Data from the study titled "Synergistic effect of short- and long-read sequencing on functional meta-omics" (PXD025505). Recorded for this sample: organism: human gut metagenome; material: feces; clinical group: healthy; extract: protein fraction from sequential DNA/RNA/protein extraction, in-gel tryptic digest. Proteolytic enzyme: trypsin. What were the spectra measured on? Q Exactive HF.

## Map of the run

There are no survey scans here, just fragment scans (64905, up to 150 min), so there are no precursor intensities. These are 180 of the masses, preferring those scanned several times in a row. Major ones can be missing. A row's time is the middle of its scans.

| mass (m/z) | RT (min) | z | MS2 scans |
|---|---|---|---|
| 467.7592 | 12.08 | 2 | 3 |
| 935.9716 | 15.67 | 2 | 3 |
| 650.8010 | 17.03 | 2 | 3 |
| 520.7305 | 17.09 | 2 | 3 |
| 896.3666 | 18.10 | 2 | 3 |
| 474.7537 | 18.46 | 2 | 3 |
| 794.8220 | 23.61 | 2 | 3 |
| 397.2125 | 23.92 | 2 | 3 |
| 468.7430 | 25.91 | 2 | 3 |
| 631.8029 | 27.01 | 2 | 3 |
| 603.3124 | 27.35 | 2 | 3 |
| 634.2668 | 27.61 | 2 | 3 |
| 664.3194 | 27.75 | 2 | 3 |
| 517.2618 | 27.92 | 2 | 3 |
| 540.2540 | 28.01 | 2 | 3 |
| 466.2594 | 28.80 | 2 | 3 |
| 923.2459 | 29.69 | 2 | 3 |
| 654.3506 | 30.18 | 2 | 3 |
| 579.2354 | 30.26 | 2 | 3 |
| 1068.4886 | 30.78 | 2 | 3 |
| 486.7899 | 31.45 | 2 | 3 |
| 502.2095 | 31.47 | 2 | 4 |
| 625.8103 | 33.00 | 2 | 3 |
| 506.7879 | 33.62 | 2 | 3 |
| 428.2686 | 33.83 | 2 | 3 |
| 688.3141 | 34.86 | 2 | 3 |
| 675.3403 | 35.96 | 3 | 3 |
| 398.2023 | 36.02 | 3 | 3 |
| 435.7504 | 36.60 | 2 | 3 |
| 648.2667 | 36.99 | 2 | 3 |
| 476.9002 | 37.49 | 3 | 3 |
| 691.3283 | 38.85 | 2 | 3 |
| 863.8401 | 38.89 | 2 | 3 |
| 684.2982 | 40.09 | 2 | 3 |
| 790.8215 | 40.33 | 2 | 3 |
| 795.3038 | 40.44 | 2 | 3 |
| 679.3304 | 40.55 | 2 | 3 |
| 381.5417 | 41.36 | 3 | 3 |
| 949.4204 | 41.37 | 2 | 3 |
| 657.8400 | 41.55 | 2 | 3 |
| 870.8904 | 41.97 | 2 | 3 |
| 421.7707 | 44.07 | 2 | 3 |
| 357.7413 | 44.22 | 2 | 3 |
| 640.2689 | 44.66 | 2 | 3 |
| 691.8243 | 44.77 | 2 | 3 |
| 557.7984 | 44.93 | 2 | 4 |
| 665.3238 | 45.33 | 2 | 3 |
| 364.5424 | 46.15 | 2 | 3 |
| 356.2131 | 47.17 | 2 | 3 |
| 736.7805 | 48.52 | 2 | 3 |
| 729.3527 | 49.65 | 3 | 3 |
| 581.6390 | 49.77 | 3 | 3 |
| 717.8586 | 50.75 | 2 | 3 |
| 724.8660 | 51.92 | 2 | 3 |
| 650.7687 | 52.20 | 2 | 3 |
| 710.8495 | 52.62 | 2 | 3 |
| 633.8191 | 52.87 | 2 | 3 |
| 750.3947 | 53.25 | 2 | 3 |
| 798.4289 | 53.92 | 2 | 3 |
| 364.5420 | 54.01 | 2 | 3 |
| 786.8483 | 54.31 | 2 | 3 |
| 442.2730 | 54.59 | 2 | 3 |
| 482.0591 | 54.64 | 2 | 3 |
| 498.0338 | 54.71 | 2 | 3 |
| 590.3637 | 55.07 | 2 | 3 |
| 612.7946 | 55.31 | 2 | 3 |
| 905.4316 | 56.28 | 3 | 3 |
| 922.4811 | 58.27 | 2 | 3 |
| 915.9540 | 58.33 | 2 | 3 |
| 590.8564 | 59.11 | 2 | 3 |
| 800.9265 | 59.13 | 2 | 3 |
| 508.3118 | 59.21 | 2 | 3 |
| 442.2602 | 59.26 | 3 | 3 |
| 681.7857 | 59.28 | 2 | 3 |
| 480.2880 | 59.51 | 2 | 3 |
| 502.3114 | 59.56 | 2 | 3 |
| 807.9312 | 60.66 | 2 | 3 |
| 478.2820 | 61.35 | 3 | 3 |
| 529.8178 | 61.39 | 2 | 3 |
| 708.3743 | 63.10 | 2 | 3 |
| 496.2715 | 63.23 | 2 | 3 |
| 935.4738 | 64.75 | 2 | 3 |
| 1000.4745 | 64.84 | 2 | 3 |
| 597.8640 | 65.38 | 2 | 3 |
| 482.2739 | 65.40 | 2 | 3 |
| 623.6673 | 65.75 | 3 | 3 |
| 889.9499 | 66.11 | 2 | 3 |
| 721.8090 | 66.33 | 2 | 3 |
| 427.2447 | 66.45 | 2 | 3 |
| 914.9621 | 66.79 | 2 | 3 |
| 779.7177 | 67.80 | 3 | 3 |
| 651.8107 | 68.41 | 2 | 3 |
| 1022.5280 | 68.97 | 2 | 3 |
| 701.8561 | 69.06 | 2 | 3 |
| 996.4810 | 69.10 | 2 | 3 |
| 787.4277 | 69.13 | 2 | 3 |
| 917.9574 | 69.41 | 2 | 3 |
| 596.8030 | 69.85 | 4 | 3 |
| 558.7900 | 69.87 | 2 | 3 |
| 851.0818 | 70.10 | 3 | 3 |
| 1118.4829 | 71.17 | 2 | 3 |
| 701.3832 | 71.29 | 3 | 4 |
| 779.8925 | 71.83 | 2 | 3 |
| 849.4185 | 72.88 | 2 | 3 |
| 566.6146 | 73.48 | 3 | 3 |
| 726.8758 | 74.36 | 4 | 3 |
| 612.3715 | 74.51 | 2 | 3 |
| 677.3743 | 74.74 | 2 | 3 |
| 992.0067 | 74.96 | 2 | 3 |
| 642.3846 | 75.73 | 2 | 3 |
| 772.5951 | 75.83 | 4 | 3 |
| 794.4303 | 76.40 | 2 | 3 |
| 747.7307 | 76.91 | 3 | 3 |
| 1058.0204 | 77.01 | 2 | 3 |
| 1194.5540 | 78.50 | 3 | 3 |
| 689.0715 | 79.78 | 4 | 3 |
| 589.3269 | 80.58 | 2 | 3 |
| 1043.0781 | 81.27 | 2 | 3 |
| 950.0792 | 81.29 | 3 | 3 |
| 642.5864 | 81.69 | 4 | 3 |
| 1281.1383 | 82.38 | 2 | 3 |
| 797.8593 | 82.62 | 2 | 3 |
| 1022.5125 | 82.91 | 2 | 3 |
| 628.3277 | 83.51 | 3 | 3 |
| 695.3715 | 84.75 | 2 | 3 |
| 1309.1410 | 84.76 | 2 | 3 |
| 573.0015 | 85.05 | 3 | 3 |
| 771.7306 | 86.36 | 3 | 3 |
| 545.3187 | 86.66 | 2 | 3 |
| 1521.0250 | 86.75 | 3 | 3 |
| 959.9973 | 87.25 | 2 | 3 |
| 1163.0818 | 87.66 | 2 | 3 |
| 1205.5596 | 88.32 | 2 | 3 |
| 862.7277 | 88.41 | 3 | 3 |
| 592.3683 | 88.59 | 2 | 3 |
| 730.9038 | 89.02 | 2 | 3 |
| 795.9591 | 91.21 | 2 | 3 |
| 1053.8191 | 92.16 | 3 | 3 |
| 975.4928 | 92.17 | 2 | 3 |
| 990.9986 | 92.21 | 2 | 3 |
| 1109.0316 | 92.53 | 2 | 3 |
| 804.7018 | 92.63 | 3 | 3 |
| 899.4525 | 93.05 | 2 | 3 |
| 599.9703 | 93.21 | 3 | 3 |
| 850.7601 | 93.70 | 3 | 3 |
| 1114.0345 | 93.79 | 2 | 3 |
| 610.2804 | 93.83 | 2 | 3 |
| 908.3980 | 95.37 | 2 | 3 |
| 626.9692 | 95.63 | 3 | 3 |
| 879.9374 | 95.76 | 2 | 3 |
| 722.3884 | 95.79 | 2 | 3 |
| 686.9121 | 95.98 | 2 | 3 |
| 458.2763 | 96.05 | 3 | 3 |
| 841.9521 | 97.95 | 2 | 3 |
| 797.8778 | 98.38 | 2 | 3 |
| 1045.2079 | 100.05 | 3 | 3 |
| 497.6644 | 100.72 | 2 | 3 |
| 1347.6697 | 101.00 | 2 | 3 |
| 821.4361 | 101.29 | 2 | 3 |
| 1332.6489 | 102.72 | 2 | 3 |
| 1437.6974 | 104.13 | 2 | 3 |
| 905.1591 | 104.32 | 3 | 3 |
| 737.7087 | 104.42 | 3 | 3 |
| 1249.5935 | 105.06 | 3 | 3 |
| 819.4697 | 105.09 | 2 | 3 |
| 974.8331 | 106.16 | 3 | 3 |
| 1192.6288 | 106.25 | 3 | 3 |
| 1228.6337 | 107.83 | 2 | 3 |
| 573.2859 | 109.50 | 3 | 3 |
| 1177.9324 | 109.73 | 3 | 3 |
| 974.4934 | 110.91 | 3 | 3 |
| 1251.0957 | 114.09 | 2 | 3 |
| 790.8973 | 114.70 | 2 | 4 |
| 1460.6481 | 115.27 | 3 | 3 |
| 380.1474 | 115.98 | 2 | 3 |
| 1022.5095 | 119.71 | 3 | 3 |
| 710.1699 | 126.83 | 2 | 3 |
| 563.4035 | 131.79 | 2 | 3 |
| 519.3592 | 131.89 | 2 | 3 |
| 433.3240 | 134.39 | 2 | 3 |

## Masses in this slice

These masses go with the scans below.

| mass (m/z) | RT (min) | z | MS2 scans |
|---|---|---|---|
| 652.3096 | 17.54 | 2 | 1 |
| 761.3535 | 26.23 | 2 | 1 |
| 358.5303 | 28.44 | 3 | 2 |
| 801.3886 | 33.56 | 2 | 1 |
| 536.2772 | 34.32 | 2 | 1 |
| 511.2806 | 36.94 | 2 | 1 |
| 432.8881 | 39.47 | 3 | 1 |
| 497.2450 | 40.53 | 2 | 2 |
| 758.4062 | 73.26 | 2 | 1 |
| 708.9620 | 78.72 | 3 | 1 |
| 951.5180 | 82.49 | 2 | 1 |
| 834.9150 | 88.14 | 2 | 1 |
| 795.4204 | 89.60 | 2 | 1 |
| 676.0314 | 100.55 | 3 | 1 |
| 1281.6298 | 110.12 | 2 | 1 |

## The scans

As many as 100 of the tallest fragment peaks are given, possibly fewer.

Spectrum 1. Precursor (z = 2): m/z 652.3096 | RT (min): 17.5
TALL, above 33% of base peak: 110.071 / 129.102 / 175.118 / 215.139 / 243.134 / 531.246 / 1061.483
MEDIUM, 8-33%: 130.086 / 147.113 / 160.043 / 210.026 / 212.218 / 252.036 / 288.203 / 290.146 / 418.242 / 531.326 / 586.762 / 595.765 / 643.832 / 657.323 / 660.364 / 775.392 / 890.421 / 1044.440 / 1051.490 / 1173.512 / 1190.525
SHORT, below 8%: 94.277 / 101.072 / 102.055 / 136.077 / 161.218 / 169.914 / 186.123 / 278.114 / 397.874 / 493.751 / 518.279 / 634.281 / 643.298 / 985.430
Best candidate: IEGNDDEIKDR (99%)
Peak labels: 102.06 imm E | 175.12 y1 | 215.14 a2 | 243.13 b2 | 290.15 y2 | 418.24 y3 | 531.25 y9++ | 531.33 y4 | 586.76 y10-H2O++ | 595.77 y10++ | 643.30 prec-H2O++ | 660.36 y5 | 775.39 y6 | 890.42 y7 | 1061.48 y9 | 1190.53 y10

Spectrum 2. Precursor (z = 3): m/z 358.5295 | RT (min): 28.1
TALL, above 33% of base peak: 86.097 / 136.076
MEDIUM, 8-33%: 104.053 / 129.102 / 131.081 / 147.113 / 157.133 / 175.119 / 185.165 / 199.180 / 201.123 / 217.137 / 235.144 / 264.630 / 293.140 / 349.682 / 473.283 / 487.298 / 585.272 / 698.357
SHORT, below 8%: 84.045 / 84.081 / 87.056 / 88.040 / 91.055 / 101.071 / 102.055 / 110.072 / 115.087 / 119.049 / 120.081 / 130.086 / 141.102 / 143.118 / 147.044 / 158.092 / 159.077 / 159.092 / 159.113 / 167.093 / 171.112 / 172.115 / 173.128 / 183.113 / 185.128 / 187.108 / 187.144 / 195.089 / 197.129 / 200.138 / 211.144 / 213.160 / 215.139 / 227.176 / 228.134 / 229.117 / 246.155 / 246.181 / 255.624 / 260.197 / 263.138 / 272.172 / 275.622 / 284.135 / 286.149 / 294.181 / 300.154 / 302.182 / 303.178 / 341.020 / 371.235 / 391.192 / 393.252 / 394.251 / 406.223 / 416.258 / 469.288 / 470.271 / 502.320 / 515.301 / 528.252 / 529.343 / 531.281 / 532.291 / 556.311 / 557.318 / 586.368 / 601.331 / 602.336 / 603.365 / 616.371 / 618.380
Best candidate: YVILGHSER (50%) or YVIIGHSER (50%)
I/L variants: identical fragment masses.
Peak labels (top candidate): 84.05 imm E-H2O | 86.10 imm L/I | 102.06 imm E | 110.07 imm H | 136.08 imm Y | 143.12 int LG-CO | 158.09 y1-NH3 | 167.09 int GH-CO | 171.11 int LG | 175.12 y1 | 185.17 int VI-CO | 195.09 int GH | 199.18 int IL-CO | 213.16 int VI | 227.18 int IL | 235.14 a2 | 255.62 y4-H2O++ | 263.14 b2 | 264.63 y4++ | 284.14 y5-H2O++ | 286.15 y2-H2O | 293.14 y5++ | 349.68 y6++ | 391.19 y3 | 406.22 y7++ | 528.25 y4 | 585.27 y5 | 698.36 y6

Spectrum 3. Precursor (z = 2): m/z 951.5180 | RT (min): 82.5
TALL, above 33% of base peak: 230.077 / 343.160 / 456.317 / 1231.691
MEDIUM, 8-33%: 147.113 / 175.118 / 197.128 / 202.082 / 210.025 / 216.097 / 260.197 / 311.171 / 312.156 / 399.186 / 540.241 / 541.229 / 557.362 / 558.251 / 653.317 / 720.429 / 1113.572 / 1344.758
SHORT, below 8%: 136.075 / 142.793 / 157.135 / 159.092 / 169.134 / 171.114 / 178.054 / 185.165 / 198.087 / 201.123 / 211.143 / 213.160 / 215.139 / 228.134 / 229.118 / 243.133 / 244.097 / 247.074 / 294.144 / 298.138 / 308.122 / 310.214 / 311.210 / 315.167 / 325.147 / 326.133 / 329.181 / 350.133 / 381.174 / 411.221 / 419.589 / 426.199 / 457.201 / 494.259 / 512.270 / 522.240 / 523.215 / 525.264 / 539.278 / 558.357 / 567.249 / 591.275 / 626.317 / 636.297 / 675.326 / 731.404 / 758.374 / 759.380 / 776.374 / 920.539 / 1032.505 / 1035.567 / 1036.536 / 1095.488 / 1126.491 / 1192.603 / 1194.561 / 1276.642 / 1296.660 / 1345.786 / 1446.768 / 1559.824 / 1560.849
Best candidate: NDINTLPVDSIYTPVLK (99%)
Peak labels: 136.08 imm Y | 147.11 y1 | 169.13 int PV-CO | 185.17 int VL-CO | 197.13 int PV | 198.09 int NT-H2O | 201.12 int SI | 202.08 a2 | 211.14 int LP | 213.16 int VL | 215.14 int TL | 216.10 int NT | 228.13 int IN | 229.12 int DI | 230.08 b2 | 260.20 y2 | 310.21 int LPV | 311.17 int INT-H2O | 312.16 int PVD | 315.17 a3 | 325.15 b3-H2O | 326.13 b3-NH3 | 329.18 int INT | 343.16 b3 | 399.19 int PVDS | 456.32 y4 | 457.20 b4 | 512.27 int PVDSI | 540.24 b5-H2O | 541.23 b5-NH3 | 557.36 y5 | 558.25 b5 | 653.32 b6-H2O | 720.43 y6 | 920.54 y8 | 1035.57 y9 | 1231.69 y11 | 1344.76 y12

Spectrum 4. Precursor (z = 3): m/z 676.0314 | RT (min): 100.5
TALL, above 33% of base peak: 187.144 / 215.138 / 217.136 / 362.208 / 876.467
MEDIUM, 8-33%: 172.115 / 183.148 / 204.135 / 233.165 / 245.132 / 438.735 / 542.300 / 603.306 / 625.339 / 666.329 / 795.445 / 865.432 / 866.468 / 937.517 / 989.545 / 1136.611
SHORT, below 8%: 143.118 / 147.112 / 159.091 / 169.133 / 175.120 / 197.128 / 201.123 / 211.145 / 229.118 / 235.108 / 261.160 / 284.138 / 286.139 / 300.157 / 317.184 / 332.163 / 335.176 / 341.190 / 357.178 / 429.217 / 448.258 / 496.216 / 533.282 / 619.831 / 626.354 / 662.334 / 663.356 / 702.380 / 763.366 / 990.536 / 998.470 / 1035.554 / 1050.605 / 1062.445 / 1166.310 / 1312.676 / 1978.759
Best candidate: MIADLGIDFLAAGIGNIHGK (99%)
Peak labels: 147.11 y1 | 204.14 y2 | 217.14 a2 | 245.13 b2 | 286.14 int DLG | 300.16 int IAD | 341.19 y3 | 357.18 int ADLG | 625.34 y6 | 795.45 y8 | 866.47 y9 | 937.52 y10 | 1050.61 y11 | 1312.68 y13

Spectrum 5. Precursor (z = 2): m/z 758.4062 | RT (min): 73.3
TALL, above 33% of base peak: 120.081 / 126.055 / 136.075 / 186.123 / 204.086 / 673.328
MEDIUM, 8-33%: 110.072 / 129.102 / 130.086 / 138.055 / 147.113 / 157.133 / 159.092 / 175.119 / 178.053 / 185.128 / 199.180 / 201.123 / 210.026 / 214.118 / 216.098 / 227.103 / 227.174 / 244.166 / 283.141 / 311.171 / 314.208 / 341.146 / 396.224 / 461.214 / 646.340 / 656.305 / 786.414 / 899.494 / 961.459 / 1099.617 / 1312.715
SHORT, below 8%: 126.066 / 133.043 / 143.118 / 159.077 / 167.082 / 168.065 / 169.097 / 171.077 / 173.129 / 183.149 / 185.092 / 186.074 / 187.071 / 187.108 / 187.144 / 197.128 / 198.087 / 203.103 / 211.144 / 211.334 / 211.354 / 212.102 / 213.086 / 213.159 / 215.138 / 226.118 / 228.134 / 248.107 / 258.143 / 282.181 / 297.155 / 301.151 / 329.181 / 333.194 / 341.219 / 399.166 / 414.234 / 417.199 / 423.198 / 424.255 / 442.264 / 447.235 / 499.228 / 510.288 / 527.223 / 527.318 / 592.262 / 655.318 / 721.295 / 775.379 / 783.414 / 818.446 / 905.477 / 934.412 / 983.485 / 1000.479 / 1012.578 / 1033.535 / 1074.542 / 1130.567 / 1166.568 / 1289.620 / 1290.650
Best candidate: LLNTIWEGEELAK (99%)
Peak labels: 129.10 y1-H2O | 130.09 y1-NH3 | 147.11 y1 | 159.09 imm W | 199.18 a2 | 201.12 y2-NH3 | 227.17 b2 | 314.21 y3-NH3 | 341.22 b3 | 424.26 b4-H2O | 442.26 b4 | 646.34 y6 | 775.38 y7 | 961.46 y8 | 1074.54 y9 | 1289.62 y11

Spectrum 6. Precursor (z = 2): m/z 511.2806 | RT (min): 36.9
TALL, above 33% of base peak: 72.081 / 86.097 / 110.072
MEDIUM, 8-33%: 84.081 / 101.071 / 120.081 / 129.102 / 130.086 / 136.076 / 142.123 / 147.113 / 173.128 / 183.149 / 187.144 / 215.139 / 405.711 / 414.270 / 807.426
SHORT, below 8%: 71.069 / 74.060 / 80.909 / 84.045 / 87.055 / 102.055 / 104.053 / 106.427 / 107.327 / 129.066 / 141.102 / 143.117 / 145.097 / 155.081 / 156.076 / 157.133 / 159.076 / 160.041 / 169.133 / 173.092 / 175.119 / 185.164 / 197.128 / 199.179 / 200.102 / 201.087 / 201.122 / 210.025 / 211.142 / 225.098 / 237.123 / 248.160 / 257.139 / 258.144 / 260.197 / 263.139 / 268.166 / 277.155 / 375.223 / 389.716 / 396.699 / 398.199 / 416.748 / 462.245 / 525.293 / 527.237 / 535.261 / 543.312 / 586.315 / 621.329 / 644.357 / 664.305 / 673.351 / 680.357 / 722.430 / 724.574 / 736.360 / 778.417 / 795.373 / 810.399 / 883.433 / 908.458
Best candidate: ITYTEPGLK (99%)
Peak labels: 74.06 imm T | 84.05 imm E-H2O | 84.08 imm K-NH3 | 86.10 imm L/I | 102.06 imm E | 129.10 y1-H2O | 130.09 y1-NH3 | 136.08 imm Y | 147.11 y1 | 155.08 int PG | 187.14 a2 | 197.13 b2-H2O | 215.14 b2 | 260.20 y2 | 268.17 int PGL | 414.27 y4 | 543.31 y5 | 644.36 y6 | 807.43 y7 | 908.46 y8

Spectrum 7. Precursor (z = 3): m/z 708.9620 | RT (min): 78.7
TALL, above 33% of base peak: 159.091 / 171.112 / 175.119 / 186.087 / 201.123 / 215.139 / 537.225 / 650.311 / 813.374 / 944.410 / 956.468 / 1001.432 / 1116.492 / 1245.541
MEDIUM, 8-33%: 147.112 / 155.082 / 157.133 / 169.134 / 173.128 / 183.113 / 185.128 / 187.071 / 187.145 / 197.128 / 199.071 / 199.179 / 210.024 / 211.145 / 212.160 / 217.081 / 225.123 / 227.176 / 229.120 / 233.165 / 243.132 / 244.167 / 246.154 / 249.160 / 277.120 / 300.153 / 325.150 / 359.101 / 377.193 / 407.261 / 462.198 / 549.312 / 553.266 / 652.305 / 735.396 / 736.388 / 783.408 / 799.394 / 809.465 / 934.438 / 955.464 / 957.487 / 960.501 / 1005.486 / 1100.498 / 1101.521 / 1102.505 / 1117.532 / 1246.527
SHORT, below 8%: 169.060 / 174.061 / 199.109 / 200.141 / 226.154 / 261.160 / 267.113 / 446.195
Best candidate: ANFEGEC[Carbamidomethyl]SEVGMYLC[Carbamidomethyl]MAR picked at isotope +1 (99%)
Peak labels: 169.06 b2-NH3 | 175.12 y1 | 186.09 b2 | 187.07 int EG | 199.07 int SE-H2O | 217.08 int SE | 246.15 y2 | 277.12 int FE | 377.19 y3 | 462.20 b4 | 537.23 y4 | 650.31 y5 | 813.37 y6 | 944.41 y7 | 1001.43 y8 | 1100.50 y9

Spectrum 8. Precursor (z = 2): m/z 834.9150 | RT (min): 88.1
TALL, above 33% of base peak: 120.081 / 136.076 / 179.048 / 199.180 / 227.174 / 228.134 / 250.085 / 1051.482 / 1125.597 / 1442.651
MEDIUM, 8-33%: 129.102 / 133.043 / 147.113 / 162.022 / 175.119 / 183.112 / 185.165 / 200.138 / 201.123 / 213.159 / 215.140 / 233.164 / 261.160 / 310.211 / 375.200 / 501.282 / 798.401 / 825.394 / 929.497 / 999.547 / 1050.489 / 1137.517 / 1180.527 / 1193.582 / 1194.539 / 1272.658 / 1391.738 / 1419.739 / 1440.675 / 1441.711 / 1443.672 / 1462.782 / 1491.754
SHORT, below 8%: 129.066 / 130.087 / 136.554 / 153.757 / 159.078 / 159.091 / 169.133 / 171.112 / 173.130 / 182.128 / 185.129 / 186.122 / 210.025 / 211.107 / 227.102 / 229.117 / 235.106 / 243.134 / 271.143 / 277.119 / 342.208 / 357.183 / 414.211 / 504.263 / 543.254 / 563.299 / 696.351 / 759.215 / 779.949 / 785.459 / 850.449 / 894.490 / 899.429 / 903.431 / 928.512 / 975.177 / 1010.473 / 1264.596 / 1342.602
Best candidate: IITFGPRPQDFFAC[Carbamidomethyl] (99%)
Peak labels: 120.08 imm F | 133.04 imm C(cam) | 179.05 y1 | 199.18 a2 | 215.14 int IT | 227.17 b2 | 250.09 y2 | 310.21 b3-H2O | 563.30 b10++ | 785.46 b7 | 1125.60 b10 | 1137.52 y9 | 1194.54 y10 | 1272.66 b11 | 1391.74 a12 | 1419.74 b12 | 1442.65 y12

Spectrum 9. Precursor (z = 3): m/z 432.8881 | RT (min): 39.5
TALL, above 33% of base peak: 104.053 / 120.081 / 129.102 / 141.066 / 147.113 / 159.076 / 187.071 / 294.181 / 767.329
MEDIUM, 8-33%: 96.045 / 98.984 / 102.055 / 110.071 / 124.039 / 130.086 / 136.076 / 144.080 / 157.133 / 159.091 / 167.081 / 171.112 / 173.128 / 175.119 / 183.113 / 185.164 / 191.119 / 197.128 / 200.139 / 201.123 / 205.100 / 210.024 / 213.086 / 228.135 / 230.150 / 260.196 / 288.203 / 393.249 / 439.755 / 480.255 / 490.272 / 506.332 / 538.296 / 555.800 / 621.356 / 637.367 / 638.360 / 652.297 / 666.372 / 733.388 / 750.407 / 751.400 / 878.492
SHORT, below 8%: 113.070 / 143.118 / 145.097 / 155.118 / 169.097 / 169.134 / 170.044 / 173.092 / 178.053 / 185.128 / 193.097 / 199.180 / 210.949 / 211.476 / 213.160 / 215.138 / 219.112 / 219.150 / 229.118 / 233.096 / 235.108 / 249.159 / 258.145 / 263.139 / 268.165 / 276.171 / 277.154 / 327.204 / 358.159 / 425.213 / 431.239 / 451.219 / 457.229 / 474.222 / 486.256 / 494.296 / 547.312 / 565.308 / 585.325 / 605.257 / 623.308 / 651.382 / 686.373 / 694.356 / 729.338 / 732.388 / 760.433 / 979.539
Best candidate: GEMTKEDLVFK (99%)
Peak labels: 102.06 imm E | 104.05 imm M | 120.08 imm F | 129.10 y1-H2O | 130.09 y1-NH3 | 147.11 y1 | 159.08 a2 | 187.07 b2 | 197.13 y3++ | 276.17 y2-H2O | 277.15 y2-NH3 | 294.18 y2 | 358.16 int EDL | 393.25 y3 | 431.24 y7-NH3++ | 439.76 y7++ | 457.23 int EDLV | 474.22 int TKED | 486.26 int KEDL | 490.27 y8++ | 506.33 y4 | 555.80 y9++ | 621.36 y5 | 732.39 y6-H2O | 733.39 y6-NH3 | 750.41 y6 | 878.49 y7 | 979.54 y8

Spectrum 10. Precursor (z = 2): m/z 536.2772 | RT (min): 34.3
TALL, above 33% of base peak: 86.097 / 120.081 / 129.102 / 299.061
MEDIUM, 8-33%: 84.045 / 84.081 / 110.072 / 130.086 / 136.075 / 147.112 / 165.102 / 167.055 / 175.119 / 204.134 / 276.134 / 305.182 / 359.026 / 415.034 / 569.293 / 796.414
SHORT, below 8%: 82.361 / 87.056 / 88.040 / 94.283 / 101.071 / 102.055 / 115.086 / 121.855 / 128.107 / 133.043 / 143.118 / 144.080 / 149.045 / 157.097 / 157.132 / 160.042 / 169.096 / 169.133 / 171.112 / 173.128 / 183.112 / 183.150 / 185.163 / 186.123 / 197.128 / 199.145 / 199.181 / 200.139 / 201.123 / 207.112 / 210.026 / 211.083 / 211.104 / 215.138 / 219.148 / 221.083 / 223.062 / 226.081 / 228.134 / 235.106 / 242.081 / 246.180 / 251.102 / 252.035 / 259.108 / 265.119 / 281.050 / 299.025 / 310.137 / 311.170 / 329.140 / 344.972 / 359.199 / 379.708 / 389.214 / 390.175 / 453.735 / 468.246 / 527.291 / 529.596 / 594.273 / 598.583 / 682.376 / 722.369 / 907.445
Best candidate: FQNITYTGK (99%)
Peak labels: 84.05 imm Q-NH3 | 84.08 imm K-NH3 | 86.10 imm L/I | 87.06 imm N | 101.07 imm Q | 120.08 imm F | 129.10 y1-H2O | 130.09 y1-NH3 | 136.08 imm Y | 147.11 y1 | 186.12 y2-H2O | 197.13 int IT-H2O | 200.14 int NI-CO | 204.13 y2 | 215.14 int IT | 228.13 int NI | 259.11 b2-NH3 | 265.12 int TY | 276.13 b2 | 305.18 y3 | 390.18 b3 | 453.74 y8-H2O++ | 468.25 y4 | 569.29 y5 | 682.38 y6 | 796.41 y7

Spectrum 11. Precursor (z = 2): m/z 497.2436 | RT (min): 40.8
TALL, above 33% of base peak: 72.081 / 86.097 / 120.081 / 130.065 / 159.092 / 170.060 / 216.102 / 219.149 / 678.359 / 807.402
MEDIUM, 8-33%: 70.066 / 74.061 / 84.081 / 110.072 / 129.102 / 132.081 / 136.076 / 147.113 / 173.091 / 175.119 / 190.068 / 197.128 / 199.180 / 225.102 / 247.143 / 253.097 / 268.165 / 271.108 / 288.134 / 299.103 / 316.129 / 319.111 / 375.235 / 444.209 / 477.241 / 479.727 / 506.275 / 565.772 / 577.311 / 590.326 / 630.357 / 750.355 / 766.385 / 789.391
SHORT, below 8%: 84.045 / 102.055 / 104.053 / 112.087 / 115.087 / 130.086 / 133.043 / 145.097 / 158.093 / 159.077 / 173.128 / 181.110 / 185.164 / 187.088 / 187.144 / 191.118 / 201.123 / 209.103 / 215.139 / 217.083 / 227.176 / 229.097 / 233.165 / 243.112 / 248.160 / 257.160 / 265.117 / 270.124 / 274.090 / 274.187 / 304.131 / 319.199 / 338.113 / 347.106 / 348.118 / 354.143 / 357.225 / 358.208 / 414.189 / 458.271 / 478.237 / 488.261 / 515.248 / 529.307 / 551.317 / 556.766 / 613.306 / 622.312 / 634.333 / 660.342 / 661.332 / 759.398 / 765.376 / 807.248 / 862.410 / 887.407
Best candidate: unknown

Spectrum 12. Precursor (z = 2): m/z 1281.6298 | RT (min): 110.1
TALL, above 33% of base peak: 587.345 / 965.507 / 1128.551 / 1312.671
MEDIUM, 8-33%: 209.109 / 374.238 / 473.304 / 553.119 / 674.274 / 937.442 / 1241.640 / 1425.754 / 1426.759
Best candidate: DYNEN[Deamidated]GLSELLALYGSAYNVNIK picked at isotope +1 (65%) or DYNENGLSELLALYGSAYNVNIK picked at isotope +2 (10%) or DYN[Deamidated]ENGLSELLALYGSAYNVNIK picked at isotope +1 (10%)
The 1 Da shift has two readings: isotope or deamidation.
Peak labels (top candidate): 374.24 y3 | 473.30 y4 | 587.35 y5 | 965.51 y9 | 1128.55 y10 | 1241.64 y11 | 1312.67 y12 | 1425.75 y13 | 1426.76 y13 M+1

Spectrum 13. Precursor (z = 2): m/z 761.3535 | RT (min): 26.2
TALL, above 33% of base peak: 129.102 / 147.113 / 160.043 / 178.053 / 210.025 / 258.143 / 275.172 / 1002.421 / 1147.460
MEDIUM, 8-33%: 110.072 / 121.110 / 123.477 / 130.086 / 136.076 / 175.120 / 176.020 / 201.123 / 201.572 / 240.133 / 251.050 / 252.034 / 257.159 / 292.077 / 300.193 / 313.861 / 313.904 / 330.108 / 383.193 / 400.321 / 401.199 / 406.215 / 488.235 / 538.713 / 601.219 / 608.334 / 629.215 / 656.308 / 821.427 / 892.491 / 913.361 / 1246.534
Best candidate: MC[Carbamidomethyl]EAHGNLYAVQK picked at isotope +1 (99%)
Peak labels: 110.07 imm H | 129.10 y1-H2O | 130.09 y1-NH3 | 136.08 imm Y | 147.11 y1 | 257.16 y2-H2O | 258.14 y2-NH3 | 275.17 y2 | 292.08 b2 | 538.71 b9++ | 601.22 a5 | 608.33 y5 | 629.22 b5 | 892.49 y8 | 913.36 b8 | 1147.46 b10 | 1246.53 b11

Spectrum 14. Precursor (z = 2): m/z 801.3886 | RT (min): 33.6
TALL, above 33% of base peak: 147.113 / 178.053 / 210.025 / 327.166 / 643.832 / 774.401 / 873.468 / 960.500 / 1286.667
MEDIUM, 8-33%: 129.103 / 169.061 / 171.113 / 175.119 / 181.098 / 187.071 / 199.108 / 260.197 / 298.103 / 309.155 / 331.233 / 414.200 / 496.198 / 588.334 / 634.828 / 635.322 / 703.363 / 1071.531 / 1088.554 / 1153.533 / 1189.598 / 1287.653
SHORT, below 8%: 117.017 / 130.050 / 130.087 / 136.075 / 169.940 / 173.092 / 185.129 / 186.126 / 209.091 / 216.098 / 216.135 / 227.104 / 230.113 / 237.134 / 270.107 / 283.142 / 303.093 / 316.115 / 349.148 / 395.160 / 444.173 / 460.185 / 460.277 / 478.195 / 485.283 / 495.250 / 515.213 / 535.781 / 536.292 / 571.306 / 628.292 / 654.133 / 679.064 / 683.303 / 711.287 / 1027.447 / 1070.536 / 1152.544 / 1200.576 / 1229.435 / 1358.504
Best candidate: EGEPTQSVADQEAIK (99%)
Peak labels: 129.10 y1-H2O | 130.09 y1-NH3 | 147.11 y1 | 169.06 b2-H2O | 171.11 int VA | 181.10 int PT-H2O | 185.13 int AI | 187.07 b2 | 199.11 int PT | 209.09 int EP-H2O | 216.10 int QS | 227.10 int EP | 230.11 int TQ | 260.20 y2 | 298.10 b3-H2O | 309.16 int PTQ-H2O | 316.12 b3 | 327.17 int PTQ | 331.23 y3 | 395.16 b4-H2O | 414.20 int PTQS | 444.17 int ADQE | 460.28 y4 | 496.20 b5-H2O | 535.78 y10-H2O++ | 571.31 y5-NH3 | 588.33 y5 | 634.83 y12-H2O++ | 635.32 y12-NH3++ | 643.83 y12++ | 703.36 y6 | 711.29 b7-H2O | 774.40 y7 | 873.47 y8 | 960.50 y9 | 1070.54 y10-H2O | 1071.53 y10-NH3 | 1088.55 y10 | 1189.60 y11 | 1286.67 y12

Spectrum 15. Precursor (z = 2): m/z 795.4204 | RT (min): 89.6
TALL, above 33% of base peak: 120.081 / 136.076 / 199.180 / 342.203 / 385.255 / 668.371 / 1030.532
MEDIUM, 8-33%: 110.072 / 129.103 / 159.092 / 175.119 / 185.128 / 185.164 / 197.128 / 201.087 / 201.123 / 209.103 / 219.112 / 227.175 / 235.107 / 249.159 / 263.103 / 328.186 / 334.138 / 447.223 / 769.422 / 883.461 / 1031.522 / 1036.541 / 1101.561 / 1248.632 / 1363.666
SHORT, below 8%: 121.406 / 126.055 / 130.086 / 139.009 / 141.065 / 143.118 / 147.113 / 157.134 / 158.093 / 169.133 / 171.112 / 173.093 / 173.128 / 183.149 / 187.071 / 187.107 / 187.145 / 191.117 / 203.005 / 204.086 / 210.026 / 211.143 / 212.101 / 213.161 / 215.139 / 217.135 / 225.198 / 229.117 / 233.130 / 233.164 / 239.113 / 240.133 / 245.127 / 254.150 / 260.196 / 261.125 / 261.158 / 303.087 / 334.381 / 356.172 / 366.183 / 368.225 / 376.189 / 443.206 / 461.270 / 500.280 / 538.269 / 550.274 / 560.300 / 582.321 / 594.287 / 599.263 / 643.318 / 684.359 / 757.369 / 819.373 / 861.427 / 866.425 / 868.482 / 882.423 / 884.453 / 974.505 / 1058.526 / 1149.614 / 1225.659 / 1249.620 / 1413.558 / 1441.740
Best candidate: LLDFAFNTPADPLR (99%)
Peak labels: 120.08 imm F | 158.09 y1-NH3 | 175.12 y1 | 183.15 int PL-CO | 187.07 int AD | 191.12 int FA-CO | 199.18 a2 | 201.12 int LD-CO | 211.14 int PL | 219.11 int FA | 227.18 b2 | 229.12 int LD | 235.11 int DF-CO | 263.10 int DF | 334.14 int DFA | 342.20 b3 | 366.18 int FAF | 368.23 y3-NH3 | 376.19 int LDF | 385.26 y3 | 447.22 int LDFA | 500.28 y4 | 560.30 b5 | 668.37 y6 | 769.42 y7 | 866.43 y8-NH3 | 883.46 y8 | 1030.53 y9 | 1101.56 y10 | 1248.63 y11 | 1363.67 y12

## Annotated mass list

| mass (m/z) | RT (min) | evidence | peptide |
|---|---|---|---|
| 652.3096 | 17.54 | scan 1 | IEGNDDEIKDR |
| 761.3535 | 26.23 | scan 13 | MC[Carbamidomethyl]EAHGNLYAVQK picked at isotope +1 |
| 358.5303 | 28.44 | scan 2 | YVILGHSER (I or L uncertain) |
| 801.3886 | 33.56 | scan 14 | EGEPTQSVADQEAIK |
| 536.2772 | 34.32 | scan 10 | FQNITYTGK |
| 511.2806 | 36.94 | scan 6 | ITYTEPGLK |
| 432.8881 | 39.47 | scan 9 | GEMTKEDLVFK |
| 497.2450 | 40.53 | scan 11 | not assigned |
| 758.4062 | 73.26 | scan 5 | LLNTIWEGEELAK |
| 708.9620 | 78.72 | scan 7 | ANFEGEC[Carbamidomethyl]SEVGMYLC[Carbamidomethyl]MAR picked at isotope +1 |
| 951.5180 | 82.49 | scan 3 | NDINTLPVDSIYTPVLK |
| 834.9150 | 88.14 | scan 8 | IITFGPRPQDFFAC[Carbamidomethyl] |
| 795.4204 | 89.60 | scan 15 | LLDFAFNTPADPLR |
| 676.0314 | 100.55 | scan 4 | MIADLGIDFLAAGIGNIHGK |
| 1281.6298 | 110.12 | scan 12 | DYNEN[Deamidated]GLSELLALYGSAYNVNIK picked at isotope +1 (uncertain) |